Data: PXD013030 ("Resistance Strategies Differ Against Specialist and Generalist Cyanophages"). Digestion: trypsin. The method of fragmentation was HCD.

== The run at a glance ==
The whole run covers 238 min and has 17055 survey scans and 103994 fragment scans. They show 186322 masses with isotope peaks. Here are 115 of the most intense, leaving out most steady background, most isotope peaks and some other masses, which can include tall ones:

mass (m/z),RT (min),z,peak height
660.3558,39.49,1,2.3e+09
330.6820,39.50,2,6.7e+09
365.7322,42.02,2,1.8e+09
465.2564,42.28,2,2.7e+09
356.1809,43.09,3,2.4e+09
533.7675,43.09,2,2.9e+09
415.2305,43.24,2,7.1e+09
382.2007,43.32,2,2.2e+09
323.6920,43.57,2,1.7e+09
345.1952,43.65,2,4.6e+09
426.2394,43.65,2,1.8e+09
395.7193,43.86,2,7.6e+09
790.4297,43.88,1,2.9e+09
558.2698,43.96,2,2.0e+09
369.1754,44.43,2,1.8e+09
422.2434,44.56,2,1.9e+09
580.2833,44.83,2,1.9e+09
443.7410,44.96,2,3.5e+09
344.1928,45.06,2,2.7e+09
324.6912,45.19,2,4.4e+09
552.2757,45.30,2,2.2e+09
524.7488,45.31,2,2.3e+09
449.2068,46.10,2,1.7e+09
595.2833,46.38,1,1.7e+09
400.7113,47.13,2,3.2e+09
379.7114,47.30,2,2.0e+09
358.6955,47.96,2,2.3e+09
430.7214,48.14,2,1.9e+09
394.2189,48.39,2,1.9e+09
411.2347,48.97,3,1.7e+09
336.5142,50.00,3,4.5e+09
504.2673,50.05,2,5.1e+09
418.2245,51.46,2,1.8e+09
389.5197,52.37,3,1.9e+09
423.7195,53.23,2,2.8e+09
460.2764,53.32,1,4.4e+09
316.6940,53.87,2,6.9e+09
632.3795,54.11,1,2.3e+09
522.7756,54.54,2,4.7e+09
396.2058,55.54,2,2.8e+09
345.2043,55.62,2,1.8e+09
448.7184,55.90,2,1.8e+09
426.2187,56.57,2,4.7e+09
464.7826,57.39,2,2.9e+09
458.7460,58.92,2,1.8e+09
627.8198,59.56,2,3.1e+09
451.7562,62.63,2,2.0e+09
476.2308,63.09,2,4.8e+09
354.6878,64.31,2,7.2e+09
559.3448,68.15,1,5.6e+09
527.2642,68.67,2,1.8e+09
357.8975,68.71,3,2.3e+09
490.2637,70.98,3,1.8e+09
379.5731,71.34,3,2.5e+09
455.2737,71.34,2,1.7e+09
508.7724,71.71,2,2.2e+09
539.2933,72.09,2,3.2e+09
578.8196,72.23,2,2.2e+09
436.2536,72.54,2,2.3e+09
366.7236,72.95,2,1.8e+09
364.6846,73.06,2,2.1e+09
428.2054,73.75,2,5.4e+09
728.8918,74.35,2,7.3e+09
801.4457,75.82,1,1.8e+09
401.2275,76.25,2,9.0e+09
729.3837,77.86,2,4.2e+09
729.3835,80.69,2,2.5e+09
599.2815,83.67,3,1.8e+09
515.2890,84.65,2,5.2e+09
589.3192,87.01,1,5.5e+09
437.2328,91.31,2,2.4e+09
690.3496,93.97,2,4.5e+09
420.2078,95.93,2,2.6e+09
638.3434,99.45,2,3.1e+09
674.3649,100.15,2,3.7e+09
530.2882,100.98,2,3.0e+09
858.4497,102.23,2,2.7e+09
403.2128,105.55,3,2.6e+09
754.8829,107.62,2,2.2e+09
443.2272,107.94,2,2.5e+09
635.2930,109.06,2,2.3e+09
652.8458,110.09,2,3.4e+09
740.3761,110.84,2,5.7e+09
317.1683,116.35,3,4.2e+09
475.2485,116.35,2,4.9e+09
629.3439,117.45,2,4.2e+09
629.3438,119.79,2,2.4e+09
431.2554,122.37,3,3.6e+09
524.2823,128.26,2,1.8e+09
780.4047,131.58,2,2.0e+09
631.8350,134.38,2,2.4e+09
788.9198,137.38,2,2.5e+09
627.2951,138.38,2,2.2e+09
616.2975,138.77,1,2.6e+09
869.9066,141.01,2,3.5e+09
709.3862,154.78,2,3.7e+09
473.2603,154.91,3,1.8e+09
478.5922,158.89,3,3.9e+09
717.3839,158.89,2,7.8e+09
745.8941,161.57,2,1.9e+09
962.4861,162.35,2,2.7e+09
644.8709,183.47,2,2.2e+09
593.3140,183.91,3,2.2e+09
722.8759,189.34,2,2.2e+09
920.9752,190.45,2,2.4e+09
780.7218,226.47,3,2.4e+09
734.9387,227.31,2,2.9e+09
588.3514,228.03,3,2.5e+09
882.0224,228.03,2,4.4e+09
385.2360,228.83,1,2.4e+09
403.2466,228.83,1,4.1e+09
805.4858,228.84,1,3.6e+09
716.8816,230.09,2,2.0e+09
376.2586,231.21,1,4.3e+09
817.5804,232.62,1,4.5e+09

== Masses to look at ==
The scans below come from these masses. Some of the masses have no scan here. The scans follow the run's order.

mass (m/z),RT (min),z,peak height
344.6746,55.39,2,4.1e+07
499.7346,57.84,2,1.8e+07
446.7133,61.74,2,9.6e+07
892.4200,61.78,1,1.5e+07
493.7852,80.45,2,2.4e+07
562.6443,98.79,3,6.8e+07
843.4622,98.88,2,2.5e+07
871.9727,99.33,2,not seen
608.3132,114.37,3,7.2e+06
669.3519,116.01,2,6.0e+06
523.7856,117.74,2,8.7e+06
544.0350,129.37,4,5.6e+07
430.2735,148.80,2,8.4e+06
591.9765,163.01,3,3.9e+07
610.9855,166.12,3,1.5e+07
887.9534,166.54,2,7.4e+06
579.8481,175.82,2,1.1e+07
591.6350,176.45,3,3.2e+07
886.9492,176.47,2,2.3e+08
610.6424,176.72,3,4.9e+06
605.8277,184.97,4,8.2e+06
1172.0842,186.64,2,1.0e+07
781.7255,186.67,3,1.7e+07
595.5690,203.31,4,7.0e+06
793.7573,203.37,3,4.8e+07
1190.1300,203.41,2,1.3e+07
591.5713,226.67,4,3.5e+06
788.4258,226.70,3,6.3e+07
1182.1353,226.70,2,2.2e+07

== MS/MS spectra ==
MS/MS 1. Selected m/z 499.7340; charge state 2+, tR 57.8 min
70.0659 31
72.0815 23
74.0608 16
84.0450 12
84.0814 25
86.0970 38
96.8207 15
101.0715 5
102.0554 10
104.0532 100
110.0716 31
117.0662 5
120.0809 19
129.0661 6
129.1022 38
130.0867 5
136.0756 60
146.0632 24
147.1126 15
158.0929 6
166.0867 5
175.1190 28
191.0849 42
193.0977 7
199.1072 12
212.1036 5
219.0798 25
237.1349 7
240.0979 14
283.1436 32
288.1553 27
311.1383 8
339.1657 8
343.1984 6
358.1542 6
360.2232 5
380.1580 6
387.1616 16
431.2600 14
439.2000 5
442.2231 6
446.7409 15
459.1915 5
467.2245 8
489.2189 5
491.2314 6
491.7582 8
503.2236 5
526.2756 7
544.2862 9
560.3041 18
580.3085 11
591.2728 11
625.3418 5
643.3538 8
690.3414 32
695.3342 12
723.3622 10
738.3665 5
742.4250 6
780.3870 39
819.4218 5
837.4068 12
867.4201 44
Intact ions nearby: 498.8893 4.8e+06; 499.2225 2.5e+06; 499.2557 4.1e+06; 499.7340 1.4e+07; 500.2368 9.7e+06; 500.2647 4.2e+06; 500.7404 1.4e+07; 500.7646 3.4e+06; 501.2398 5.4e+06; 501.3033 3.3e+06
Best match: MSGYEANVK
Confidence in the match: very high, 99%
Peak identities: 72.0815 -> V immonium, 84.0450 -> E-H2O immonium, 84.0814 -> K-NH3 immonium, 102.0554 -> E immonium, 104.0532 -> M immonium, 129.1022 -> y1-H2O, 130.0867 -> y1-NH3, 136.0756 -> Y immonium, 147.1126 -> y1, 191.0849 -> a2, 219.0798 -> b2, 343.1984 -> y3-NH3, 360.2232 -> y3, 431.2600 -> y4, 560.3041 -> y5, 723.3622 -> y6, 780.3870 -> y7, 867.4201 -> y8

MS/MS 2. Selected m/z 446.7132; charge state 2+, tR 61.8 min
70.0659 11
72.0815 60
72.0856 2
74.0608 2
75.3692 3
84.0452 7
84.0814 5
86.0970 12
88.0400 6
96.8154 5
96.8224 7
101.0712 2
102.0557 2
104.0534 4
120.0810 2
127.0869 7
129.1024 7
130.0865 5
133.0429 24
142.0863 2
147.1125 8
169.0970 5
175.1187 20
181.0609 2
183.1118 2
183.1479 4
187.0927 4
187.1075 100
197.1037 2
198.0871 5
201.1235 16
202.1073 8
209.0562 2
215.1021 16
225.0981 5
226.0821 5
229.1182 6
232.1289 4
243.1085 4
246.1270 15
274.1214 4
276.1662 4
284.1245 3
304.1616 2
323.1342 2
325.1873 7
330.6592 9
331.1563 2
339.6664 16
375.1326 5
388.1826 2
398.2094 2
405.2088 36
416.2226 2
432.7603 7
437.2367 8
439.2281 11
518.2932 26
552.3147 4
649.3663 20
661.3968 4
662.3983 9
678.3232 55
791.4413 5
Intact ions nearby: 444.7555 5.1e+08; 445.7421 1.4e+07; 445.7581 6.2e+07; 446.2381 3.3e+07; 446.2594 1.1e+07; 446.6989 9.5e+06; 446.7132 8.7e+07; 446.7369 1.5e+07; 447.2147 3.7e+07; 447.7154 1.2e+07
Best match: DVC[Carbamidomethyl]ITER
Confidence in the match: high, 95%
Peak identities: 72.0815 -> V immonium, 74.0608 -> T immonium, 84.0452 -> E-H2O immonium, 86.0970 -> L/I immonium, 88.0400 -> a1, 102.0557 -> E immonium, 133.0429 -> C(cam) immonium, 175.1187 -> y1, 187.1075 -> a2, 215.1021 -> b2, 246.1270 -> internal C[Carbamidomethyl]I-CO, 274.1214 -> internal C[Carbamidomethyl]I, 304.1616 -> y2, 330.6592 -> y5-H2O++, 339.6664 -> y5++, 375.1326 -> b3, 388.1826 -> y3-NH3, 405.2088 -> y3, 518.2932 -> y4, 678.3232 -> y5

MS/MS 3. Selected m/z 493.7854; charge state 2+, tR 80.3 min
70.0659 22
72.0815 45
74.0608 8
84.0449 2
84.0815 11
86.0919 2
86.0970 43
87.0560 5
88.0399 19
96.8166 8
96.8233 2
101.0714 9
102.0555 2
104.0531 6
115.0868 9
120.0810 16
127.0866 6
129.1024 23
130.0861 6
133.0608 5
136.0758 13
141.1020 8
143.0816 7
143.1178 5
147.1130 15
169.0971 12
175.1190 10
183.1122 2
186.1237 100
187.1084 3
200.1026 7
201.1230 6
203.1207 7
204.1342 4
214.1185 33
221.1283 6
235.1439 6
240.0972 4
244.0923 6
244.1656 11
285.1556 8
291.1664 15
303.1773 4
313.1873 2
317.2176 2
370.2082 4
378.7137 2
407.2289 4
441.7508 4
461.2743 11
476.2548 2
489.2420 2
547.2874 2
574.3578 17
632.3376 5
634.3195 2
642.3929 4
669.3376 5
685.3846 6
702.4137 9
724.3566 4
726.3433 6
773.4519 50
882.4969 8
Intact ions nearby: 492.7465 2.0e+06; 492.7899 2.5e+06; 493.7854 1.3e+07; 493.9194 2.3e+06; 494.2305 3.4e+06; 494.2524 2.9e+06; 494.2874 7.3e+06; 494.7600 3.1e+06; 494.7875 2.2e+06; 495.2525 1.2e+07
Best match: NVAQLGISGK
Confidence in the match: very high, 99%
Peak identities: 72.0815 -> V immonium, 84.0449 -> Q-NH3 immonium, 84.0815 -> K-NH3 immonium, 86.0970 -> L/I immonium, 87.0560 -> a1, 101.0714 -> Q immonium, 129.1024 -> y1-H2O, 130.0861 -> y1-NH3, 147.1130 -> y1, 183.1122 -> internal IS-H2O, 186.1237 -> a2, 187.1084 -> y2-NH3, 200.1026 -> internal AQ, 201.1230 -> internal IS, 204.1342 -> y2, 214.1185 -> b2, 285.1556 -> b3, 291.1664 -> y3, 313.1873 -> internal AQL, 370.2082 -> internal AQLG, 378.7137 -> y8-NH3++, 461.2743 -> y5, 574.3578 -> y6, 685.3846 -> y7-NH3, 702.4137 -> y7, 773.4519 -> y8

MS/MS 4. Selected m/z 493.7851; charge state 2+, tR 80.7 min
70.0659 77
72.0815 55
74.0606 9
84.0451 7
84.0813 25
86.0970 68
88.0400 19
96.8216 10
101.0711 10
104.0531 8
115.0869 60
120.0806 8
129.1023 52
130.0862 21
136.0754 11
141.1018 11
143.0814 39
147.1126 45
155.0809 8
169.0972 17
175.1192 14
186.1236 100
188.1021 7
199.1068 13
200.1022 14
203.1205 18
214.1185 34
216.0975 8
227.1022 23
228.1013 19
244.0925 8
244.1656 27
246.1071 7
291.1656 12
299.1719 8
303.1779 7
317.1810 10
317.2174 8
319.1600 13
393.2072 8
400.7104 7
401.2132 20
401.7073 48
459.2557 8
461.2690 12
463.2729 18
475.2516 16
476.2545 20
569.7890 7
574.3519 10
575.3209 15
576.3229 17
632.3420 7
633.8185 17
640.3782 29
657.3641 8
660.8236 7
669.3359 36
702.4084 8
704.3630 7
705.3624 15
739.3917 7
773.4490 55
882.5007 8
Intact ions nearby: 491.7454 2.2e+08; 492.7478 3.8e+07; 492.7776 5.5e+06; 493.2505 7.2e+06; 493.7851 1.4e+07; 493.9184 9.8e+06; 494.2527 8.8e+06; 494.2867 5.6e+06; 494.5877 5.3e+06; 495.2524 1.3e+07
Same precursor as scan 3 and at about the same time. The peaks in common include that scan's b2, y1, y3, y5, y6, y7 and y8.
Best match: NVAQLGISGK
Confidence in the match: very high, 99%
Peak identities: 72.0815 -> V immonium, 84.0451 -> Q-NH3 immonium, 84.0813 -> K-NH3 immonium, 86.0970 -> L/I immonium, 101.0711 -> Q immonium, 129.1023 -> y1-H2O, 130.0862 -> y1-NH3, 147.1126 -> y1, 186.1236 -> a2, 214.1185 -> b2, 291.1656 -> y3, 299.1719 -> internal VAQ, 461.2690 -> y5, 574.3519 -> y6, 702.4084 -> y7, 773.4490 -> y8

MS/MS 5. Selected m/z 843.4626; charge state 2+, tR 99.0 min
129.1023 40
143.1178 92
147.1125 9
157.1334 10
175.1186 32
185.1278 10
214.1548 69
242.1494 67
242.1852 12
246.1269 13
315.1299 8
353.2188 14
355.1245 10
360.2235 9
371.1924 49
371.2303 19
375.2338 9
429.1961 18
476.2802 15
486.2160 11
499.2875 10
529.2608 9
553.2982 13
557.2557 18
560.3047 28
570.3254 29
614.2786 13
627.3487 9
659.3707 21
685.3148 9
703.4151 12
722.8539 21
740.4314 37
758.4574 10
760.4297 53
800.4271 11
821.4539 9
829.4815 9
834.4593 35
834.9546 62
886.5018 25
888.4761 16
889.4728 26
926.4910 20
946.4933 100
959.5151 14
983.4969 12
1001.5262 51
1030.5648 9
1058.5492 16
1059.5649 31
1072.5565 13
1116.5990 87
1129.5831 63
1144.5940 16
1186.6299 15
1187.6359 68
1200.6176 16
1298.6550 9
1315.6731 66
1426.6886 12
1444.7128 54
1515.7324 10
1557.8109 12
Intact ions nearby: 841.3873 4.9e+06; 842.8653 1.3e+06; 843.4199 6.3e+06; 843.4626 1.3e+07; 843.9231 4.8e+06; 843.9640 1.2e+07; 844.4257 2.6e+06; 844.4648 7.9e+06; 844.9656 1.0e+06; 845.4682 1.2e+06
Best match: KLEQAGLGEGGGITTVR
Confidence in the match: very high, 99%
Peak identities: 175.1186 -> y1, 242.1494 -> internal AGL, 242.1852 -> b2, 353.2188 -> b3-H2O, 371.1924 -> internal LEQ, 371.2303 -> b3, 375.2338 -> y3, 476.2802 -> y4, 499.2875 -> b4, 553.2982 -> b5-NH3, 570.3254 -> b5, 627.3487 -> b6, 703.4151 -> y7, 740.4314 -> b7, 760.4297 -> y8, 834.4593 -> p-H2O++, 834.9546 -> p-NH3++, 889.4728 -> y9, 926.4910 -> b9, 946.4933 -> y10, 983.4969 -> b10, 1059.5649 -> y11, 1116.5990 -> y12, 1187.6359 -> y13, 1298.6550 -> y14-NH3, 1315.6731 -> y14, 1444.7128 -> y15, 1557.8109 -> y16

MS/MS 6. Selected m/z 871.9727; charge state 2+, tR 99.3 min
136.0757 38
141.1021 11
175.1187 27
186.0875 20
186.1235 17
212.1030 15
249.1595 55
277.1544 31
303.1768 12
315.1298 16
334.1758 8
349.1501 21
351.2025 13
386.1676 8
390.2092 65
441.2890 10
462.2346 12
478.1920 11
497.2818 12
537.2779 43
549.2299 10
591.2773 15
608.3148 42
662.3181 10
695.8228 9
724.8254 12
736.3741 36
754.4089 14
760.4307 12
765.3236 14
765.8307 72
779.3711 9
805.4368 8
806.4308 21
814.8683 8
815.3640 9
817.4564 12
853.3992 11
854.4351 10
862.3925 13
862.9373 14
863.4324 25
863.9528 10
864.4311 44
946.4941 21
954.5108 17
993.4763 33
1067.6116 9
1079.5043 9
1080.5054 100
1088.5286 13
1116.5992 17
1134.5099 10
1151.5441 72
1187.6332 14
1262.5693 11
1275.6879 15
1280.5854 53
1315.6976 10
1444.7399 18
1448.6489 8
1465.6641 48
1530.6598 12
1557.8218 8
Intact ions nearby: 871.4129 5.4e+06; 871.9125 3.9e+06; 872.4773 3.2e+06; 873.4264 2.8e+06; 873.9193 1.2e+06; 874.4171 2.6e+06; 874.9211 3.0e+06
Best match: K[Carbamidomethyl]LEQAGLGEGGGITTVR
Confidence in the match: low, 40%
Peak identities: 175.1187 -> y1, 760.4307 -> y8, 946.4941 -> y10, 1116.5992 -> y12, 1187.6332 -> y13, 1315.6976 -> y14, 1444.7399 -> y15, 1557.8218 -> y16

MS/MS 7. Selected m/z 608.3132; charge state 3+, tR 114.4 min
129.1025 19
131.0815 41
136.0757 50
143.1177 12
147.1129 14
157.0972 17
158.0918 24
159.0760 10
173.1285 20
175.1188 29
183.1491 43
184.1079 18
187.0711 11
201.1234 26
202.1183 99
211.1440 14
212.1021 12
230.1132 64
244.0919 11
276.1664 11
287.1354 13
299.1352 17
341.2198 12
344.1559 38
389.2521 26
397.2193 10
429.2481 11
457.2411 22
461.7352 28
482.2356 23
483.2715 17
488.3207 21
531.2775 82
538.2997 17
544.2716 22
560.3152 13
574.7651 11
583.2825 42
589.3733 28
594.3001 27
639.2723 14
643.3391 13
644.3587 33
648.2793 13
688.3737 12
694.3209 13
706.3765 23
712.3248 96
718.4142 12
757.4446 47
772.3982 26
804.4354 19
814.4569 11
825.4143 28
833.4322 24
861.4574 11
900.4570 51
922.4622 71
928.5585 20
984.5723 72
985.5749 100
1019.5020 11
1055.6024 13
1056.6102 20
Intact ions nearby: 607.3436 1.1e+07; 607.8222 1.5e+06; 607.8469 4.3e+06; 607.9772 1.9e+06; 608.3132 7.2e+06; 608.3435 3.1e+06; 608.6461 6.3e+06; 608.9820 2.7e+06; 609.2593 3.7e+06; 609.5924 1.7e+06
Best match: TAGVHGAPLGEDETVLTR
Confidence in the match: very high, 98%
Peak identities: 158.0918 -> y1-NH3, 175.1188 -> y1, 202.1183 -> a3, 212.1021 -> b3-H2O, 230.1132 -> b3, 276.1664 -> y2, 389.2521 -> y3, 488.3207 -> y4, 589.3733 -> y5, 594.3001 -> b7, 718.4142 -> y6, 804.4354 -> b9, 833.4322 -> y7, 861.4574 -> b10, 1019.5020 -> y9
Likely interfering peptide: TVSHLAYQPIETGSYR/3 at m/z 607.98, with 201.1234 -> b2, 482.2356 -> y4, 538.2997 -> b5, 583.2825 -> y5, 712.3248 -> y6, 772.3982 -> b7, 825.4143 -> y7, 900.4570 -> b8, 922.4622 -> y8

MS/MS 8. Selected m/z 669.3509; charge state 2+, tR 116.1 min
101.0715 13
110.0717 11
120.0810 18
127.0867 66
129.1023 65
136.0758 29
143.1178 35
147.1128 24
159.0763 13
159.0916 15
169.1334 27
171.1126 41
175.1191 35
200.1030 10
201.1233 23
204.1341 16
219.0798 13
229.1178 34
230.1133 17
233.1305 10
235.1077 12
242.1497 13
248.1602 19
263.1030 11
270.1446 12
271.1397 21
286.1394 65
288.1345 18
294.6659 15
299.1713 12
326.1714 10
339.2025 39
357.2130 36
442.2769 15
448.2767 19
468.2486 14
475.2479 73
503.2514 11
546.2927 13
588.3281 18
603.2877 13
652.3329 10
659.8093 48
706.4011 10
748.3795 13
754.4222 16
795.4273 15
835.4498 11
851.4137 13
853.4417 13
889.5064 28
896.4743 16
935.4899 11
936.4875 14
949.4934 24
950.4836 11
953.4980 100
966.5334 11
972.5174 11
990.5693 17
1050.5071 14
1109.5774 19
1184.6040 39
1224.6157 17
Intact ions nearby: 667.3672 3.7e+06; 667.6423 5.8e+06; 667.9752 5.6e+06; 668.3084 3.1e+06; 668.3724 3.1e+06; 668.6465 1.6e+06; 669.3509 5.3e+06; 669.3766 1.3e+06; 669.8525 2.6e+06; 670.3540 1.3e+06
Best match: IDGVGTM[Oxidation]SLSITK
Confidence in the match: very high, 99%
Peak identities: 129.1023 -> y1-H2O, 147.1128 -> y1, 201.1233 -> a2, 229.1178 -> b2, 248.1602 -> y2, 286.1394 -> b3, 448.2767 -> y4, 468.2486 -> y9-H2O++, 546.2927 -> y11-H2O++, 795.4273 -> y7, 896.4743 -> y8, 935.4899 -> y9-H2O, 953.4980 -> y9, 1109.5774 -> y11, 1224.6157 -> y12

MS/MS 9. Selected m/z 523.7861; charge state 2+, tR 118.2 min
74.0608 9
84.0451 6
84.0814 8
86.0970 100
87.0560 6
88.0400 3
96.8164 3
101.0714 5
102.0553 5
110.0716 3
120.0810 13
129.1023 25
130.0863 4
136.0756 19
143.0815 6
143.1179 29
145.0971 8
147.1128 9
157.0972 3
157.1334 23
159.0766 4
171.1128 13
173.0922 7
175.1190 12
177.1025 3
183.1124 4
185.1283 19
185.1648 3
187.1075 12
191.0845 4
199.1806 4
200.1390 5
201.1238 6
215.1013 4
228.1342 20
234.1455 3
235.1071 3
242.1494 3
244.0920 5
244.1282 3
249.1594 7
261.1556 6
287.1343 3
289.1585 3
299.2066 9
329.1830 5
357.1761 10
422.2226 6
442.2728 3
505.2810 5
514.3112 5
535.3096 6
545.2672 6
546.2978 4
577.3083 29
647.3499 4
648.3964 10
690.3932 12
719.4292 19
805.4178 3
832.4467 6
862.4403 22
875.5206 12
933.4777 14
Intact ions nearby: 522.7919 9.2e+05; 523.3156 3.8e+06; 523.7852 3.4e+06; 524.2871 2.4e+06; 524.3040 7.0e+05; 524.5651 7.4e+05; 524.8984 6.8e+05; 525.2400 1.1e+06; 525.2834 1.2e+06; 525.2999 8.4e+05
Best match: IAGDLPASFR
Confidence in the match: very high, 99%
Peak identities: 86.0970 -> L/I immonium, 88.0400 -> D immonium, 120.0810 -> F immonium, 157.1334 -> a2, 159.0766 -> internal AS, 175.1190 -> y1, 185.1283 -> b2, 235.1071 -> internal SF, 242.1494 -> b3, 244.0920 -> internal AGD, 289.1585 -> y5++, 329.1830 -> a4, 357.1761 -> b4, 577.3083 -> y5, 690.3932 -> y6, 805.4178 -> y7, 862.4403 -> y8, 933.4777 -> y9

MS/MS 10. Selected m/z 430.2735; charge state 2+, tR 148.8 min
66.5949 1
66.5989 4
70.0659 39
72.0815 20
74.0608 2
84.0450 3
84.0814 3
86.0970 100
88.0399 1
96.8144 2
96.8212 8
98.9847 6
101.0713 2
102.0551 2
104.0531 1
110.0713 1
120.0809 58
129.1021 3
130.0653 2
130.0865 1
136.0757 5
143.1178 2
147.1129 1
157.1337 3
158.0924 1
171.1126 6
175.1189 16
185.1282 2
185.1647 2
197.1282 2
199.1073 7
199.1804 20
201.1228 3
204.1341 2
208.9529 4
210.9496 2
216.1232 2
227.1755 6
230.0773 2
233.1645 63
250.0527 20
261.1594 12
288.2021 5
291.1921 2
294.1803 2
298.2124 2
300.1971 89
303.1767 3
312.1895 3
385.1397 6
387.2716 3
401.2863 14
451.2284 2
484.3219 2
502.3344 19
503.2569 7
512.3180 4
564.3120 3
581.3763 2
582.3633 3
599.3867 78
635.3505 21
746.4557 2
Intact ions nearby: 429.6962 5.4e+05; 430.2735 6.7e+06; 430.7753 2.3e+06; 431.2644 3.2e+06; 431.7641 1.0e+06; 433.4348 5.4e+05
Best match: LFPTLIR
Confidence in the match: high, 90%
Peak identities: 70.0659 -> P immonium, 74.0608 -> T immonium, 86.0970 -> L/I immonium, 120.0809 -> F immonium, 158.0924 -> y1-NH3, 171.1126 -> internal PT-CO, 175.1189 -> y1, 199.1073 -> internal PT, 199.1804 -> internal LI-CO, 227.1755 -> internal LI, 233.1645 -> a2, 261.1594 -> b2, 288.2021 -> y2, 291.1921 -> y5-H2O++, 294.1803 -> internal PTL-H2O, 300.1971 -> y5++, 312.1895 -> internal PTL, 401.2863 -> y3, 484.3219 -> y4-H2O, 502.3344 -> y4, 581.3763 -> y5-H2O, 582.3633 -> y5-NH3, 599.3867 -> y5, 746.4557 -> y6

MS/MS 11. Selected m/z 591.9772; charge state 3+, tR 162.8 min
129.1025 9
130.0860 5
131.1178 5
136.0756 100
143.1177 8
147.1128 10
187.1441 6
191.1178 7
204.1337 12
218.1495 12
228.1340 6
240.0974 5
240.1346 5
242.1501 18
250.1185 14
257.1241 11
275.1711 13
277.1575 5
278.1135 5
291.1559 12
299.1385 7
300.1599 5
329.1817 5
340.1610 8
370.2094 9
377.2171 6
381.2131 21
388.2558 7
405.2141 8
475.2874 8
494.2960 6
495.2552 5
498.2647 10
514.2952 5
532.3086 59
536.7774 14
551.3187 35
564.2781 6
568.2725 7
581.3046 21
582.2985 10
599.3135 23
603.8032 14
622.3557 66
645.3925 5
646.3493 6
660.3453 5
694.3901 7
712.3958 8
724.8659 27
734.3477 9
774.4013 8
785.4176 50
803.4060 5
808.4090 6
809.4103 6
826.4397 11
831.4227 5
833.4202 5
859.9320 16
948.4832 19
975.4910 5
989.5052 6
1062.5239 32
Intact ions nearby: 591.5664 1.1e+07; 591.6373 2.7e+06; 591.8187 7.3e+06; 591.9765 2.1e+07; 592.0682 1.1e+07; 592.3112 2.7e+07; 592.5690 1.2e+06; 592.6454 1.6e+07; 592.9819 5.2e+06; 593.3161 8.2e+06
Best match: IQQQTINYYAGLYAK
Confidence in the match: very high, 99%
Peak identities: 129.1025 -> y1-H2O, 130.0860 -> y1-NH3, 136.0756 -> Y immonium, 147.1128 -> y1, 218.1495 -> y2, 228.1340 -> internal IN, 242.1501 -> b2, 250.1185 -> internal NY-CO, 257.1241 -> internal QQ, 278.1135 -> internal NY, 329.1817 -> internal TIN, 370.2094 -> b3, 381.2131 -> y3, 405.2141 -> internal YAGL, 494.2960 -> y4, 498.2647 -> b4, 551.3187 -> y5, 581.3046 -> b5-H2O, 599.3135 -> b5, 622.3557 -> y6, 694.3901 -> b6-H2O, 712.3958 -> b6, 785.4176 -> y7, 809.4103 -> b7-NH3, 826.4397 -> b7, 948.4832 -> y8, 989.5052 -> b8, 1062.5239 -> y9

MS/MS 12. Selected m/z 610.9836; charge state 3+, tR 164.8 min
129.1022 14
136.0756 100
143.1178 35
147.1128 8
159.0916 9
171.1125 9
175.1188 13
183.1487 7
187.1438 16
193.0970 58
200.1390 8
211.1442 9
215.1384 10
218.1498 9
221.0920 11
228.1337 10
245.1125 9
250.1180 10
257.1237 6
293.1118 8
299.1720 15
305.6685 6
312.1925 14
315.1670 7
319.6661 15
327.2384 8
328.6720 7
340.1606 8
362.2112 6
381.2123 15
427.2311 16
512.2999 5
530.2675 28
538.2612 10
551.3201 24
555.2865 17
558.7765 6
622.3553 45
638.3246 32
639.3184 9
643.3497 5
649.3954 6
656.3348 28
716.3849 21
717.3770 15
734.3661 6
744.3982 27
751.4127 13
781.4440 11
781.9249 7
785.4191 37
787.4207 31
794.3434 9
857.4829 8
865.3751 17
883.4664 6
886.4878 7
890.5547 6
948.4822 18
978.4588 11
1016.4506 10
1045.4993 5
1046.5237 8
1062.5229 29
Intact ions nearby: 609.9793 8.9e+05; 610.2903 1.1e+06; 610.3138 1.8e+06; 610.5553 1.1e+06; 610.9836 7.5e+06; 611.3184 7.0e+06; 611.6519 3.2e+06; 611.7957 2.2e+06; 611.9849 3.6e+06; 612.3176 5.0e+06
Compared with scan 11, the neutral mass is about 57.02 Da heavier. Shared peaks include scan 11's y1, y2, y3, y5, y6, y7, y8 and y9. Moved by the same mass: that scan's b2 to 299.1720, b3 to 427.2311, b4 to 555.2865, b5 to 656.3348, b7 to 883.4664.
Best match: [Carbamidomethyl]-IQQQTINYYAGLYAK
Confidence in the match: high, 85%
Peak identities: 129.1022 -> y1-H2O, 136.0756 -> Y immonium, 143.1178 -> a1, 147.1128 -> y1, 171.1125 -> b1, 187.1438 -> internal TI-CO, 200.1390 -> y2-H2O, 215.1384 -> internal TI, 218.1498 -> y2, 228.1337 -> internal IN, 257.1237 -> internal QQ, 299.1720 -> b2, 381.2123 -> y3, 427.2311 -> b3, 538.2612 -> b4-NH3, 551.3201 -> y5, 555.2865 -> b4, 622.3553 -> y6, 638.3246 -> b5-H2O, 639.3184 -> b5-NH3, 656.3348 -> b5, 751.4127 -> b6-H2O, 785.4191 -> y7, 883.4664 -> b7, 948.4822 -> y8, 1045.4993 -> y9-NH3, 1046.5237 -> b8, 1062.5229 -> y9

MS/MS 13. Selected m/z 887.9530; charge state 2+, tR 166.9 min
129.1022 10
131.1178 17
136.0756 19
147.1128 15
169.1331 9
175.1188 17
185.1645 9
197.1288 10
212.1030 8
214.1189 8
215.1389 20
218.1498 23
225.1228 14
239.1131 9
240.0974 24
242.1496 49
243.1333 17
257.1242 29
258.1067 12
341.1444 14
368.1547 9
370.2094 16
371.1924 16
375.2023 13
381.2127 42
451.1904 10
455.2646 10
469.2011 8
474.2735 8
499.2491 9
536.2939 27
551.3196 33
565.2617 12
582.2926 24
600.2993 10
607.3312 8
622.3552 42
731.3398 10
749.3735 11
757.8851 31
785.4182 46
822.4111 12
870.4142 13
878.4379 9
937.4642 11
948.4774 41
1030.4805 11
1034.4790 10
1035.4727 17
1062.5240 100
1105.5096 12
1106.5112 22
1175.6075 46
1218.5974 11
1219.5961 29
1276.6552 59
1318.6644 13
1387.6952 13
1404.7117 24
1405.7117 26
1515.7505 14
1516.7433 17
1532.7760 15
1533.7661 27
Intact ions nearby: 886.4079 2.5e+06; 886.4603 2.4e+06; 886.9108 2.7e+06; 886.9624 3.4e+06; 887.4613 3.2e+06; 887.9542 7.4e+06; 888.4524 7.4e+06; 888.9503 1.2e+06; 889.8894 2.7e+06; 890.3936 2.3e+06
Against scan 11, this peptide measures about 0.98 Da heavier. Shared peaks include that scan's y1, y2, y3, y5, y6, y7, y8 and y9. Moved by the same mass: that scan's b3 to 371.1924, b4 to 499.2491, b5 to 600.2993.
Best match: IQQ[Deamidated]QTINYYAGLYAK
Confidence in the match: moderate, 70%
Other contenders: IQQQ[Deamidated]TINYYAGLYAK [very low, 30%]
Positional isomers that this scan does not fully resolve.
Peak identities (first sequence): 129.1022 -> y1-H2O, 136.0756 -> Y immonium, 147.1128 -> y1, 197.1288 -> internal TI-H2O, 215.1389 -> internal TI, 218.1498 -> y2, 225.1228 -> b2-NH3, 242.1496 -> b2, 258.1067 -> internal QQ[Deamidated], 371.1924 -> b3, 381.2127 -> y3, 499.2491 -> b4, 551.3196 -> y5, 582.2926 -> b5-H2O, 600.2993 -> b5, 622.3552 -> y6, 785.4182 -> y7, 822.4111 -> y14-H2O++, 948.4774 -> y8, 1062.5240 -> y9, 1175.6075 -> y10, 1276.6552 -> y11, 1387.6952 -> y12-NH3, 1404.7117 -> y12, 1405.7117 -> y12 isotope, 1515.7505 -> y13-H2O, 1516.7433 -> y13-NH3, 1533.7661 -> y13

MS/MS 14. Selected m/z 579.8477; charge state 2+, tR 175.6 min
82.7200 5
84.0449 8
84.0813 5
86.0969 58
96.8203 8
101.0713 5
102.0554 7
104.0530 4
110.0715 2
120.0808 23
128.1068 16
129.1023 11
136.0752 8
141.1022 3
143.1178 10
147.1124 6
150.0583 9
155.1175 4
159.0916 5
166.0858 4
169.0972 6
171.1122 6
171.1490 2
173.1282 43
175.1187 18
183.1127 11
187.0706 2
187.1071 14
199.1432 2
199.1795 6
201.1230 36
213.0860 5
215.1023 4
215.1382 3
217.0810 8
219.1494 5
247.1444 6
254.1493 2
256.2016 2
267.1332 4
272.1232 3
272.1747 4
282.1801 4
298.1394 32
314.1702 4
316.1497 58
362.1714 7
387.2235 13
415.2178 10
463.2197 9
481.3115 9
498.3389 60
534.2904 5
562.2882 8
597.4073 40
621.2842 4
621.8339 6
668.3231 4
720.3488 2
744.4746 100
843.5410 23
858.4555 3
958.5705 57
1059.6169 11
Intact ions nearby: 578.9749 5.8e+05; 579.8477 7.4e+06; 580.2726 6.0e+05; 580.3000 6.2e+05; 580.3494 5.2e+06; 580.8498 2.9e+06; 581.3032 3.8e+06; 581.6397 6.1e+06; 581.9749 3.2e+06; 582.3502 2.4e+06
Best match: VTDVFVPLIR
Confidence in the match: very high, 99%
Peak identities: 86.0969 -> L/I immonium, 120.0808 -> F immonium, 173.1282 -> a2, 175.1187 -> y1, 183.1127 -> b2-H2O, 187.1071 -> internal DV-CO, 201.1230 -> b2, 215.1023 -> internal DV, 217.0810 -> internal TD, 219.1494 -> internal VF-CO, 247.1444 -> internal VF, 298.1394 -> b3-H2O, 316.1497 -> b3, 362.1714 -> internal DVF, 387.2235 -> a4, 415.2178 -> b4, 463.2197 -> internal TDVF, 481.3115 -> y4-NH3, 498.3389 -> y4, 534.2904 -> a5, 562.2882 -> b5, 597.4073 -> y5, 744.4746 -> y6, 843.5410 -> y7, 958.5705 -> y8, 1059.6169 -> y9

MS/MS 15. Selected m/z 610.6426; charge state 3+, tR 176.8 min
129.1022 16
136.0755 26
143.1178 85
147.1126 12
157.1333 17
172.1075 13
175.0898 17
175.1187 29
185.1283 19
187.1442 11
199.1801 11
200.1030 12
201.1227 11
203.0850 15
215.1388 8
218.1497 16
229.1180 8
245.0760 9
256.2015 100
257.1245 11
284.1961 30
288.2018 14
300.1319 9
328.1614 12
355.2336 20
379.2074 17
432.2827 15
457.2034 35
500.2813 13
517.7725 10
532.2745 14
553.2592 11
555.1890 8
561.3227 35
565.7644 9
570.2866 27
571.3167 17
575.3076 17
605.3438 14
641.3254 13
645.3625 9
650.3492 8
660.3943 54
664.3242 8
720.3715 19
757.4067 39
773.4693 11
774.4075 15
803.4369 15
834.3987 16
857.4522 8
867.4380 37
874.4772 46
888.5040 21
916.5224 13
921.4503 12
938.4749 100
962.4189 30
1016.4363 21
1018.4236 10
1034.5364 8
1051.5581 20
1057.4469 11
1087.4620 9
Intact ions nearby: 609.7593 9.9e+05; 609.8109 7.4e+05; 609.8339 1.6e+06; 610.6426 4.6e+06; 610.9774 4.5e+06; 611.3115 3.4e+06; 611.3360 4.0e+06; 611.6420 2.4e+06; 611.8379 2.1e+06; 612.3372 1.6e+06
Best match: [Carbamidomethyl]-AAGAELAGDEDLVETIAK
Confidence in the match: moderate, 70%
Peak identities: 129.1022 -> y1-H2O, 147.1126 -> y1, 172.1075 -> a2, 200.1030 -> b2, 201.1227 -> y2-NH3, 218.1497 -> y2, 257.1245 -> b3, 328.1614 -> b4, 432.2827 -> y4, 457.2034 -> b5, 561.3227 -> y5, 570.2866 -> b6, 641.3254 -> b7, 660.3943 -> y6, 773.4693 -> y7, 888.5040 -> y8, 1057.4469 -> b11

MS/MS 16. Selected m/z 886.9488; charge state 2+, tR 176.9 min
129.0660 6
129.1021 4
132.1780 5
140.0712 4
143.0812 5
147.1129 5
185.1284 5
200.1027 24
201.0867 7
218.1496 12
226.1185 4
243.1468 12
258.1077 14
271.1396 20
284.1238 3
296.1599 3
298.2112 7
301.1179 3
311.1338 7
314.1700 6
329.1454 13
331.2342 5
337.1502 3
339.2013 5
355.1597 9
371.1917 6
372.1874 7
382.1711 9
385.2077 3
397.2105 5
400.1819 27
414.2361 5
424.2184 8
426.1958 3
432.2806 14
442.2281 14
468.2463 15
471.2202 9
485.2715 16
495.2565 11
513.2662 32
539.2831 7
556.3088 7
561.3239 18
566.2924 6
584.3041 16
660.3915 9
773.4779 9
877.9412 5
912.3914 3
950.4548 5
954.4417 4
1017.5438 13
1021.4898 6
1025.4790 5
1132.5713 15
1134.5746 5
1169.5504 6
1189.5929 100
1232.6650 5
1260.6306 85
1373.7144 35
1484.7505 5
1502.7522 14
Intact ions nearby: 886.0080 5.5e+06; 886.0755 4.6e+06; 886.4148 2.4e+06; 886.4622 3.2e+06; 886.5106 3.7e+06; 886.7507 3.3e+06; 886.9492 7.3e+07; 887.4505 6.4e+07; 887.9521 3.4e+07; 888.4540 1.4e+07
Best match: AAGAELAGDEDLVETIAK
Confidence in the match: very high, 99%
Peak identities: 129.0660 -> internal AG, 129.1021 -> y1-H2O, 143.0812 -> b2, 147.1129 -> y1, 185.1284 -> internal LA, 200.1027 -> b3, 201.0867 -> internal AE, 218.1496 -> y2, 243.1468 -> a4, 258.1077 -> internal GAE, 271.1396 -> b4, 296.1599 -> internal AEL-H2O, 314.1700 -> internal AEL, 329.1454 -> internal AGAE, 331.2342 -> y3, 371.1917 -> internal GAEL, 372.1874 -> a5, 382.1711 -> b5-H2O, 385.2077 -> internal AELA, 400.1819 -> b5, 432.2806 -> y4, 485.2715 -> a6, 495.2565 -> b6-H2O, 513.2662 -> b6, 556.3088 -> a7, 561.3239 -> y5, 566.2924 -> b7-H2O, 584.3041 -> b7, 660.3915 -> y6, 773.4779 -> y7, 877.9412 -> p-H2O++, 1017.5438 -> y9, 1132.5713 -> y10, 1189.5929 -> y11, 1260.6306 -> y12, 1373.7144 -> y13, 1484.7505 -> y14-H2O, 1502.7522 -> y14

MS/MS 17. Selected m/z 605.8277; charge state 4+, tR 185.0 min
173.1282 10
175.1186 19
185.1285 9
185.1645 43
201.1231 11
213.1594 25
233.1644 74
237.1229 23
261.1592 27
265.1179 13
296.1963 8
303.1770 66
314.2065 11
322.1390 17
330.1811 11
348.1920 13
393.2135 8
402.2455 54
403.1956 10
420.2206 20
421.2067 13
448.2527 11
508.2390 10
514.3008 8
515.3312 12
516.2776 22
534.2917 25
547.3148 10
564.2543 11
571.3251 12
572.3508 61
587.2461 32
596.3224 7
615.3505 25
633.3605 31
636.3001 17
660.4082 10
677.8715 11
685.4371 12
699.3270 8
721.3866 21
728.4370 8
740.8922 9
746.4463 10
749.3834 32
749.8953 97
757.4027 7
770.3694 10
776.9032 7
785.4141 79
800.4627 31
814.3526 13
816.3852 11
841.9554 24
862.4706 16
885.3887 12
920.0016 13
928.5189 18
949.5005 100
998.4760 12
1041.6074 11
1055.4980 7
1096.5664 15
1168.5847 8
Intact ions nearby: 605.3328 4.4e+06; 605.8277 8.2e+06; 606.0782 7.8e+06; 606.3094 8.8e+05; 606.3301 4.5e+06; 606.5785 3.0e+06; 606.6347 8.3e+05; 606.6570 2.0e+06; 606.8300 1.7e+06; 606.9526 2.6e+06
Best match: none found

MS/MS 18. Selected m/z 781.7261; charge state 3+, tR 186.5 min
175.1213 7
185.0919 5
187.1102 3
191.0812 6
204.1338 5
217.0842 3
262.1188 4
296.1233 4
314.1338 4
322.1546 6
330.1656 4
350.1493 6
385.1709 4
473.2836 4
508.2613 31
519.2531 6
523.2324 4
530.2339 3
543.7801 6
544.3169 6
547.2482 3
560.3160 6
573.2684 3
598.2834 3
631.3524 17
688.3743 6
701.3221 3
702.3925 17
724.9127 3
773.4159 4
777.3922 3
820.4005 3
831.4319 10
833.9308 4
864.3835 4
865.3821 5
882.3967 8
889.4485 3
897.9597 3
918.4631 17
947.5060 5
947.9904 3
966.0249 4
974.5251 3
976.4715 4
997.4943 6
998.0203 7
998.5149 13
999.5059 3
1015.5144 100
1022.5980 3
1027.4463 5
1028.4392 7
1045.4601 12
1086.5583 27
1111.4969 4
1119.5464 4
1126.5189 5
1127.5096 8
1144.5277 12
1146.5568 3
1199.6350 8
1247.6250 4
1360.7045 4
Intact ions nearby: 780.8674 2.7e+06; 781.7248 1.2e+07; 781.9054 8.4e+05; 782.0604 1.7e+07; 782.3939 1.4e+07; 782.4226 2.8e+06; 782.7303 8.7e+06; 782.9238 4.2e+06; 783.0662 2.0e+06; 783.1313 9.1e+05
Best match: FNDGIATYYVIAPSEASANLAR
Confidence in the match: very high, 99%
Peak identities: 175.1213 -> y1, 185.0919 -> internal PS, 262.1188 -> b2, 296.1233 -> internal PSE-H2O, 314.1338 -> internal PSE, 385.1709 -> internal APSE, 473.2836 -> y4, 508.2613 -> y10++, 519.2531 -> a5, 543.7801 -> y11++, 544.3169 -> y5, 547.2482 -> b5, 631.3524 -> y6, 701.3221 -> b7-H2O, 702.3925 -> y7, 831.4319 -> y8, 864.3835 -> b8-H2O, 882.3967 -> b8, 918.4631 -> y9, 997.4943 -> y10-H2O, 1015.5144 -> y10, 1027.4463 -> b9-H2O, 1028.4392 -> b9-NH3, 1045.4601 -> b9, 1086.5583 -> y11, 1126.5189 -> b10-H2O, 1127.5096 -> b10-NH3, 1144.5277 -> b10, 1199.6350 -> y12

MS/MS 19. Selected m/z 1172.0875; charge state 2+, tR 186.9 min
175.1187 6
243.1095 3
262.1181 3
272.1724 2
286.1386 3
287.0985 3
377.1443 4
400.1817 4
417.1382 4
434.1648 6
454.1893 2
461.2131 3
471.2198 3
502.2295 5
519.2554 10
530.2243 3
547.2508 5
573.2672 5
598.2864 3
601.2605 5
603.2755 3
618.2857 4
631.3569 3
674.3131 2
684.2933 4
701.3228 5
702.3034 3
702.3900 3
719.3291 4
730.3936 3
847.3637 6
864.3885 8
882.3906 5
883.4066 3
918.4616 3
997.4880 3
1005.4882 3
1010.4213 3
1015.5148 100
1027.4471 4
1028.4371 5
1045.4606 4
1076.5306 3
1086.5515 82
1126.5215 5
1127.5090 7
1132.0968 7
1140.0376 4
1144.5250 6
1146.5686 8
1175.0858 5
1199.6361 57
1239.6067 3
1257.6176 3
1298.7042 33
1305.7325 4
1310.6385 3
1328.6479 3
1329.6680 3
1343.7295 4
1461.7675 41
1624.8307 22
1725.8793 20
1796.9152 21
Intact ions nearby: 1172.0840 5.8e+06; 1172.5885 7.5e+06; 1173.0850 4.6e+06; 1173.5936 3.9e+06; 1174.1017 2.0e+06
Same neutral mass as scan 18, at another charge and at about the same time. Shared peaks include scan 18's b10, y1, y6, y7, y9, y10, y11 and y12.
Best match: FNDGIATYYVIAPSEASANLAR
Confidence in the match: very high, 99%
Peak identities: 175.1187 -> y1, 262.1181 -> b2, 286.1386 -> internal DGI, 287.0985 -> internal NDG, 377.1443 -> b3, 400.1817 -> internal NDGI, 417.1382 -> b4-NH3, 434.1648 -> b4, 519.2554 -> a5, 530.2243 -> b5-NH3, 547.2508 -> b5, 601.2605 -> b6-NH3, 618.2857 -> b6, 631.3569 -> y6, 701.3228 -> b7-H2O, 702.3034 -> b7-NH3, 702.3900 -> y7, 719.3291 -> b7, 864.3885 -> b8-H2O, 882.3906 -> b8, 918.4616 -> y9, 1015.5148 -> y10, 1027.4471 -> b9-H2O, 1028.4371 -> b9-NH3, 1045.4606 -> b9, 1086.5515 -> y11, 1126.5215 -> b10-H2O, 1127.5090 -> b10-NH3, 1144.5250 -> b10, 1199.6361 -> y12, 1239.6067 -> b11-H2O, 1257.6176 -> b11, 1298.7042 -> y13, 1310.6385 -> b12-H2O, 1328.6479 -> b12, 1461.7675 -> y14, 1624.8307 -> y15, 1725.8793 -> y16, 1796.9152 -> y17

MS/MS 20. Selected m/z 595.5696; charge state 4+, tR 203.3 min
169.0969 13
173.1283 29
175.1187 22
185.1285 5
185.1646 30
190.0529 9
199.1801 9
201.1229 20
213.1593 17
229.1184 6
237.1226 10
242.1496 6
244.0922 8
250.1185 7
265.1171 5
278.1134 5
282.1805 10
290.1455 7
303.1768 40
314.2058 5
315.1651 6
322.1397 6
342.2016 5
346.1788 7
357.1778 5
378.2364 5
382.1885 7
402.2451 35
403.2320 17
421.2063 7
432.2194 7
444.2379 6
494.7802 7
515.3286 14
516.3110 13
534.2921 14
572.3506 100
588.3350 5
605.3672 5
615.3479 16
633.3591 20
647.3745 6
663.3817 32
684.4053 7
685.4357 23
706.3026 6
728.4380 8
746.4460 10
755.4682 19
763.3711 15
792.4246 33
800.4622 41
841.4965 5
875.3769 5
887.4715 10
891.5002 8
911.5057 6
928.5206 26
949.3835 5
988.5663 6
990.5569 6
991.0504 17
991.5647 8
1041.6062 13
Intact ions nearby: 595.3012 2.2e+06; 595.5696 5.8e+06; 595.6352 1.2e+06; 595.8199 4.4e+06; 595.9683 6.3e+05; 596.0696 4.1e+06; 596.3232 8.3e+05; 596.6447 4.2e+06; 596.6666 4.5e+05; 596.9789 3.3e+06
Best match: LVTYGVLAGSTEM[Oxidation]IQDIGLVGAR
Confidence in the match: very high, 99%
Peak identities: 173.1283 -> internal VT-CO, 175.1187 -> y1, 185.1285 -> internal LA, 185.1646 -> a2, 201.1229 -> internal VT, 213.1593 -> b2, 229.1184 -> internal DI, 237.1226 -> internal TY-CO, 242.1496 -> internal IQ, 244.0922 -> internal QD, 265.1171 -> internal TY, 303.1768 -> y3, 314.2058 -> b3, 322.1397 -> internal TYG, 357.1778 -> internal IQD, 402.2451 -> y4, 421.2063 -> internal VTYG, 515.3286 -> y5, 534.2921 -> b5, 572.3506 -> y6, 605.3672 -> a6, 615.3479 -> b6-H2O, 633.3591 -> b6, 685.4357 -> y7, 728.4380 -> b7-H2O, 746.4460 -> b7, 800.4622 -> y8, 928.5206 -> y9, 1041.6062 -> y10

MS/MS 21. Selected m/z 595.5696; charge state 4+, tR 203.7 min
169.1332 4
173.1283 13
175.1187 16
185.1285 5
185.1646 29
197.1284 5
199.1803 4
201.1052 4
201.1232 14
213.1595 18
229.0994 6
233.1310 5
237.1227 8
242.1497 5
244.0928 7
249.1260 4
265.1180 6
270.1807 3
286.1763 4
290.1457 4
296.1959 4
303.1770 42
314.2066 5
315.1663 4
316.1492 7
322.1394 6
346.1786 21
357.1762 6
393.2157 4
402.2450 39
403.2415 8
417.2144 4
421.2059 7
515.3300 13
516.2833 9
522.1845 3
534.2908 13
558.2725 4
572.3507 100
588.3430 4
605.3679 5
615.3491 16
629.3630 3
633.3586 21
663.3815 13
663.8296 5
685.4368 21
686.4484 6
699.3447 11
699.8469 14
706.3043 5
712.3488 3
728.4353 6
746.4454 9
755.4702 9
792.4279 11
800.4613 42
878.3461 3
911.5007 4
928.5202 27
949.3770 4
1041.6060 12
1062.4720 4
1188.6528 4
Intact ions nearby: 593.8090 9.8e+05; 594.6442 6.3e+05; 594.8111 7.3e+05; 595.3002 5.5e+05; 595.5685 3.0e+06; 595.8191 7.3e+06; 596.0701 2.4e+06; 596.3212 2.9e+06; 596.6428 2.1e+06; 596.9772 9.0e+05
The same precursor as scan 20 and at about the same time. The peaks in common include scan 20's y3, y4, y5, y6, y7, y8, y9 and y10.
Best match: LVTYGVLAGSTEM[Oxidation]IQDIGLVGAR
Confidence in the match: very high, 99%
Peak identities: 173.1283 -> internal VT-CO, 175.1187 -> y1, 185.1285 -> internal LA, 185.1646 -> a2, 201.1232 -> internal VT, 213.1595 -> b2, 237.1227 -> internal TY-CO, 242.1497 -> internal IQ, 244.0928 -> internal QD, 265.1180 -> internal TY, 270.1807 -> internal GVL, 296.1959 -> b3-H2O, 303.1770 -> y3, 314.2066 -> b3, 322.1394 -> internal TYG, 357.1762 -> internal IQD, 402.2450 -> y4, 421.2059 -> internal VTYG, 515.3300 -> y5, 516.2833 -> b5-H2O, 534.2908 -> b5, 572.3507 -> y6, 605.3679 -> a6, 615.3491 -> b6-H2O, 633.3586 -> b6, 685.4368 -> y7, 728.4353 -> b7-H2O, 746.4454 -> b7, 800.4613 -> y8, 911.5007 -> y9-NH3, 928.5202 -> y9, 1041.6060 -> y10

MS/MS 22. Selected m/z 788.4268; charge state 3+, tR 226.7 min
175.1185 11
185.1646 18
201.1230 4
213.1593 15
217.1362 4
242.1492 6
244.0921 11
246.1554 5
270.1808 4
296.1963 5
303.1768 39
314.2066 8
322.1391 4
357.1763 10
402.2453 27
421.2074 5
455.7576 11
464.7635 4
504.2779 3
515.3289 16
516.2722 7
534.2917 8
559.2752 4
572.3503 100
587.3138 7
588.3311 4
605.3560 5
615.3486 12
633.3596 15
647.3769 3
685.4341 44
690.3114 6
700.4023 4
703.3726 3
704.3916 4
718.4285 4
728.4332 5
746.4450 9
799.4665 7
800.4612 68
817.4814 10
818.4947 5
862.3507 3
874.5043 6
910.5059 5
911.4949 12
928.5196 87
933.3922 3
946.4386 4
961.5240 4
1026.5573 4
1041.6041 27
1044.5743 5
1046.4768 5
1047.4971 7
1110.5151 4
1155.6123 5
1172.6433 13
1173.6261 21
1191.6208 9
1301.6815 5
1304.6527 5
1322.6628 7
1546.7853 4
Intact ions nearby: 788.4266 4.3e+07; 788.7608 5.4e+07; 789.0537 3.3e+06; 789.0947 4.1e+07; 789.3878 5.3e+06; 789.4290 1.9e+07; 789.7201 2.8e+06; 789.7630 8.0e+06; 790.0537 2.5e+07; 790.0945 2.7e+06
Compared with scan 20, the neutral mass is about 15.99 Da lighter. The peaks in common include scan 20's y3, y4, y5, y6, y7, y8, y9 and y10.
Best match: LVTYGVLAGSTEMIQDIGLVGAR
Confidence in the match: very high, 99%
Peak identities: 175.1185 -> y1, 185.1646 -> a2, 201.1230 -> internal VT, 213.1593 -> b2, 242.1492 -> internal IQ, 244.0921 -> internal QD, 246.1554 -> y2, 270.1808 -> internal GVL, 296.1963 -> b3-H2O, 303.1768 -> y3, 314.2066 -> b3, 322.1391 -> internal TYG, 357.1763 -> internal IQD, 402.2453 -> y4, 421.2074 -> internal VTYG, 455.7576 -> y9-H2O++, 464.7635 -> y9++, 515.3289 -> y5, 534.2917 -> b5, 572.3503 -> y6, 615.3486 -> b6-H2O, 633.3596 -> b6, 685.4341 -> y7, 728.4332 -> b7-H2O, 746.4450 -> b7, 799.4665 -> b8-H2O, 800.4612 -> y8, 817.4814 -> b8, 874.5043 -> b9, 910.5059 -> y9-H2O, 911.4949 -> y9-NH3, 928.5196 -> y9, 1041.6041 -> y10, 1044.5743 -> b11-H2O, 1155.6123 -> y11-NH3, 1172.6433 -> y11, 1191.6208 -> b12, 1301.6815 -> y12, 1304.6527 -> b13-H2O, 1322.6628 -> b13, 1546.7853 -> y15

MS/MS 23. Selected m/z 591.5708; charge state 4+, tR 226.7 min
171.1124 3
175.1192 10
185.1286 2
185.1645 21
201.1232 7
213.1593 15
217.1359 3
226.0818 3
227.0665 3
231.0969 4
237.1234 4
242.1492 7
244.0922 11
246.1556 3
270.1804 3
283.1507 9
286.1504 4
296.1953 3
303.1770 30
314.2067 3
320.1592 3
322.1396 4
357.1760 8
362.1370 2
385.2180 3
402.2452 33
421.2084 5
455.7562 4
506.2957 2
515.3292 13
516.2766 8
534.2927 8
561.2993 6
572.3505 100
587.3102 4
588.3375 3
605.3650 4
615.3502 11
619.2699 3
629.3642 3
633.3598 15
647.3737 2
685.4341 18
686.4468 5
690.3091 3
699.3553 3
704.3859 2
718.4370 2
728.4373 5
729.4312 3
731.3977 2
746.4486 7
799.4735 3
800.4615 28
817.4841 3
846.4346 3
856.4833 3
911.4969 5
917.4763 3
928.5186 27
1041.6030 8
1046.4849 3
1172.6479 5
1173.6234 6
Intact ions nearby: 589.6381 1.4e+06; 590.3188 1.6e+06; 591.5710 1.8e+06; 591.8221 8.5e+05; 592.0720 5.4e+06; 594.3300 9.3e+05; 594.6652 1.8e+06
Same neutral mass as scan 22, in a different charge state and at about the same time. Shared peaks include that scan's y4, y5, y6, y7, y8, y9, y10 and y11.
Best match: LVTYGVLAGSTEMIQDIGLVGAR
Confidence in the match: very high, 99%
Peak identities: 171.1124 -> internal IG, 175.1192 -> y1, 185.1286 -> internal LA, 185.1645 -> a2, 201.1232 -> internal VT, 213.1593 -> b2, 231.0969 -> internal TE, 242.1492 -> internal IQ, 244.0922 -> internal QD, 246.1556 -> y2, 270.1804 -> internal GVL, 286.1504 -> y3-NH3, 296.1953 -> b3-H2O, 303.1770 -> y3, 314.2067 -> b3, 320.1592 -> internal YGV, 322.1396 -> internal TYG, 357.1760 -> internal IQD, 362.1370 -> internal TEM, 385.2180 -> y4-NH3, 402.2452 -> y4, 421.2084 -> internal VTYG, 455.7562 -> y9-H2O++, 506.2957 -> a5, 515.3292 -> y5, 516.2766 -> b5-H2O, 534.2927 -> b5, 572.3505 -> y6, 587.3102 -> p-NH3++++, 605.3650 -> a6, 615.3502 -> b6-H2O, 633.3598 -> b6, 685.4341 -> y7, 728.4373 -> b7-H2O, 746.4486 -> b7, 799.4735 -> b8-H2O, 800.4615 -> y8, 817.4841 -> b8, 856.4833 -> b9-H2O, 911.4969 -> y9-NH3, 928.5186 -> y9, 1041.6030 -> y10, 1172.6479 -> y11, 1173.6234 -> b12-H2O

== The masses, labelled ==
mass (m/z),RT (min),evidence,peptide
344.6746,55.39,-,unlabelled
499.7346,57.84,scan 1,MSGYEANVK
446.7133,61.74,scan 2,DVC[Carbamidomethyl]ITER
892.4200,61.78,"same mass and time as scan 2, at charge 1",DVC[Carbamidomethyl]ITER
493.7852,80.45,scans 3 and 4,NVAQLGISGK
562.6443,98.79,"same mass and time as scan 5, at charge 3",KLEQAGLGEGGGITTVR
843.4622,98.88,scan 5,KLEQAGLGEGGGITTVR
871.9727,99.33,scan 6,K[Carbamidomethyl]LEQAGLGEGGGITTVR (only a guess)
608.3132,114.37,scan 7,TAGVHGAPLGEDETVLTR
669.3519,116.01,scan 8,IDGVGTM[Oxidation]SLSITK
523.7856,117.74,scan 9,IAGDLPASFR
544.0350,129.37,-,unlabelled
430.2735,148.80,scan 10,LFPTLIR
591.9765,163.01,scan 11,IQQQTINYYAGLYAK
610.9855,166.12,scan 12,[Carbamidomethyl]-IQQQTINYYAGLYAK
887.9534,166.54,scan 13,IQQ[Deamidated]QTINYYAGLYAK (site uncertain)
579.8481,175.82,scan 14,VTDVFVPLIR
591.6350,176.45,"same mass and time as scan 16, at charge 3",AAGAELAGDEDLVETIAK
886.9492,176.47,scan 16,AAGAELAGDEDLVETIAK
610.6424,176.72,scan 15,[Carbamidomethyl]-AAGAELAGDEDLVETIAK (uncertain)
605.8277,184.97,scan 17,unlabelled
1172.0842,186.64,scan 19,FNDGIATYYVIAPSEASANLAR
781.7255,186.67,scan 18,FNDGIATYYVIAPSEASANLAR
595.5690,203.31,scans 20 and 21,LVTYGVLAGSTEM[Oxidation]IQDIGLVGAR
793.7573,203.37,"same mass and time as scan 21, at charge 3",LVTYGVLAGSTEM[Oxidation]IQDIGLVGAR
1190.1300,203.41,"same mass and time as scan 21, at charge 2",LVTYGVLAGSTEM[Oxidation]IQDIGLVGAR
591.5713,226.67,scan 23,LVTYGVLAGSTEMIQDIGLVGAR
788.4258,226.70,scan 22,LVTYGVLAGSTEMIQDIGLVGAR
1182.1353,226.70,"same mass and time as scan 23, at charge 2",LVTYGVLAGSTEMIQDIGLVGAR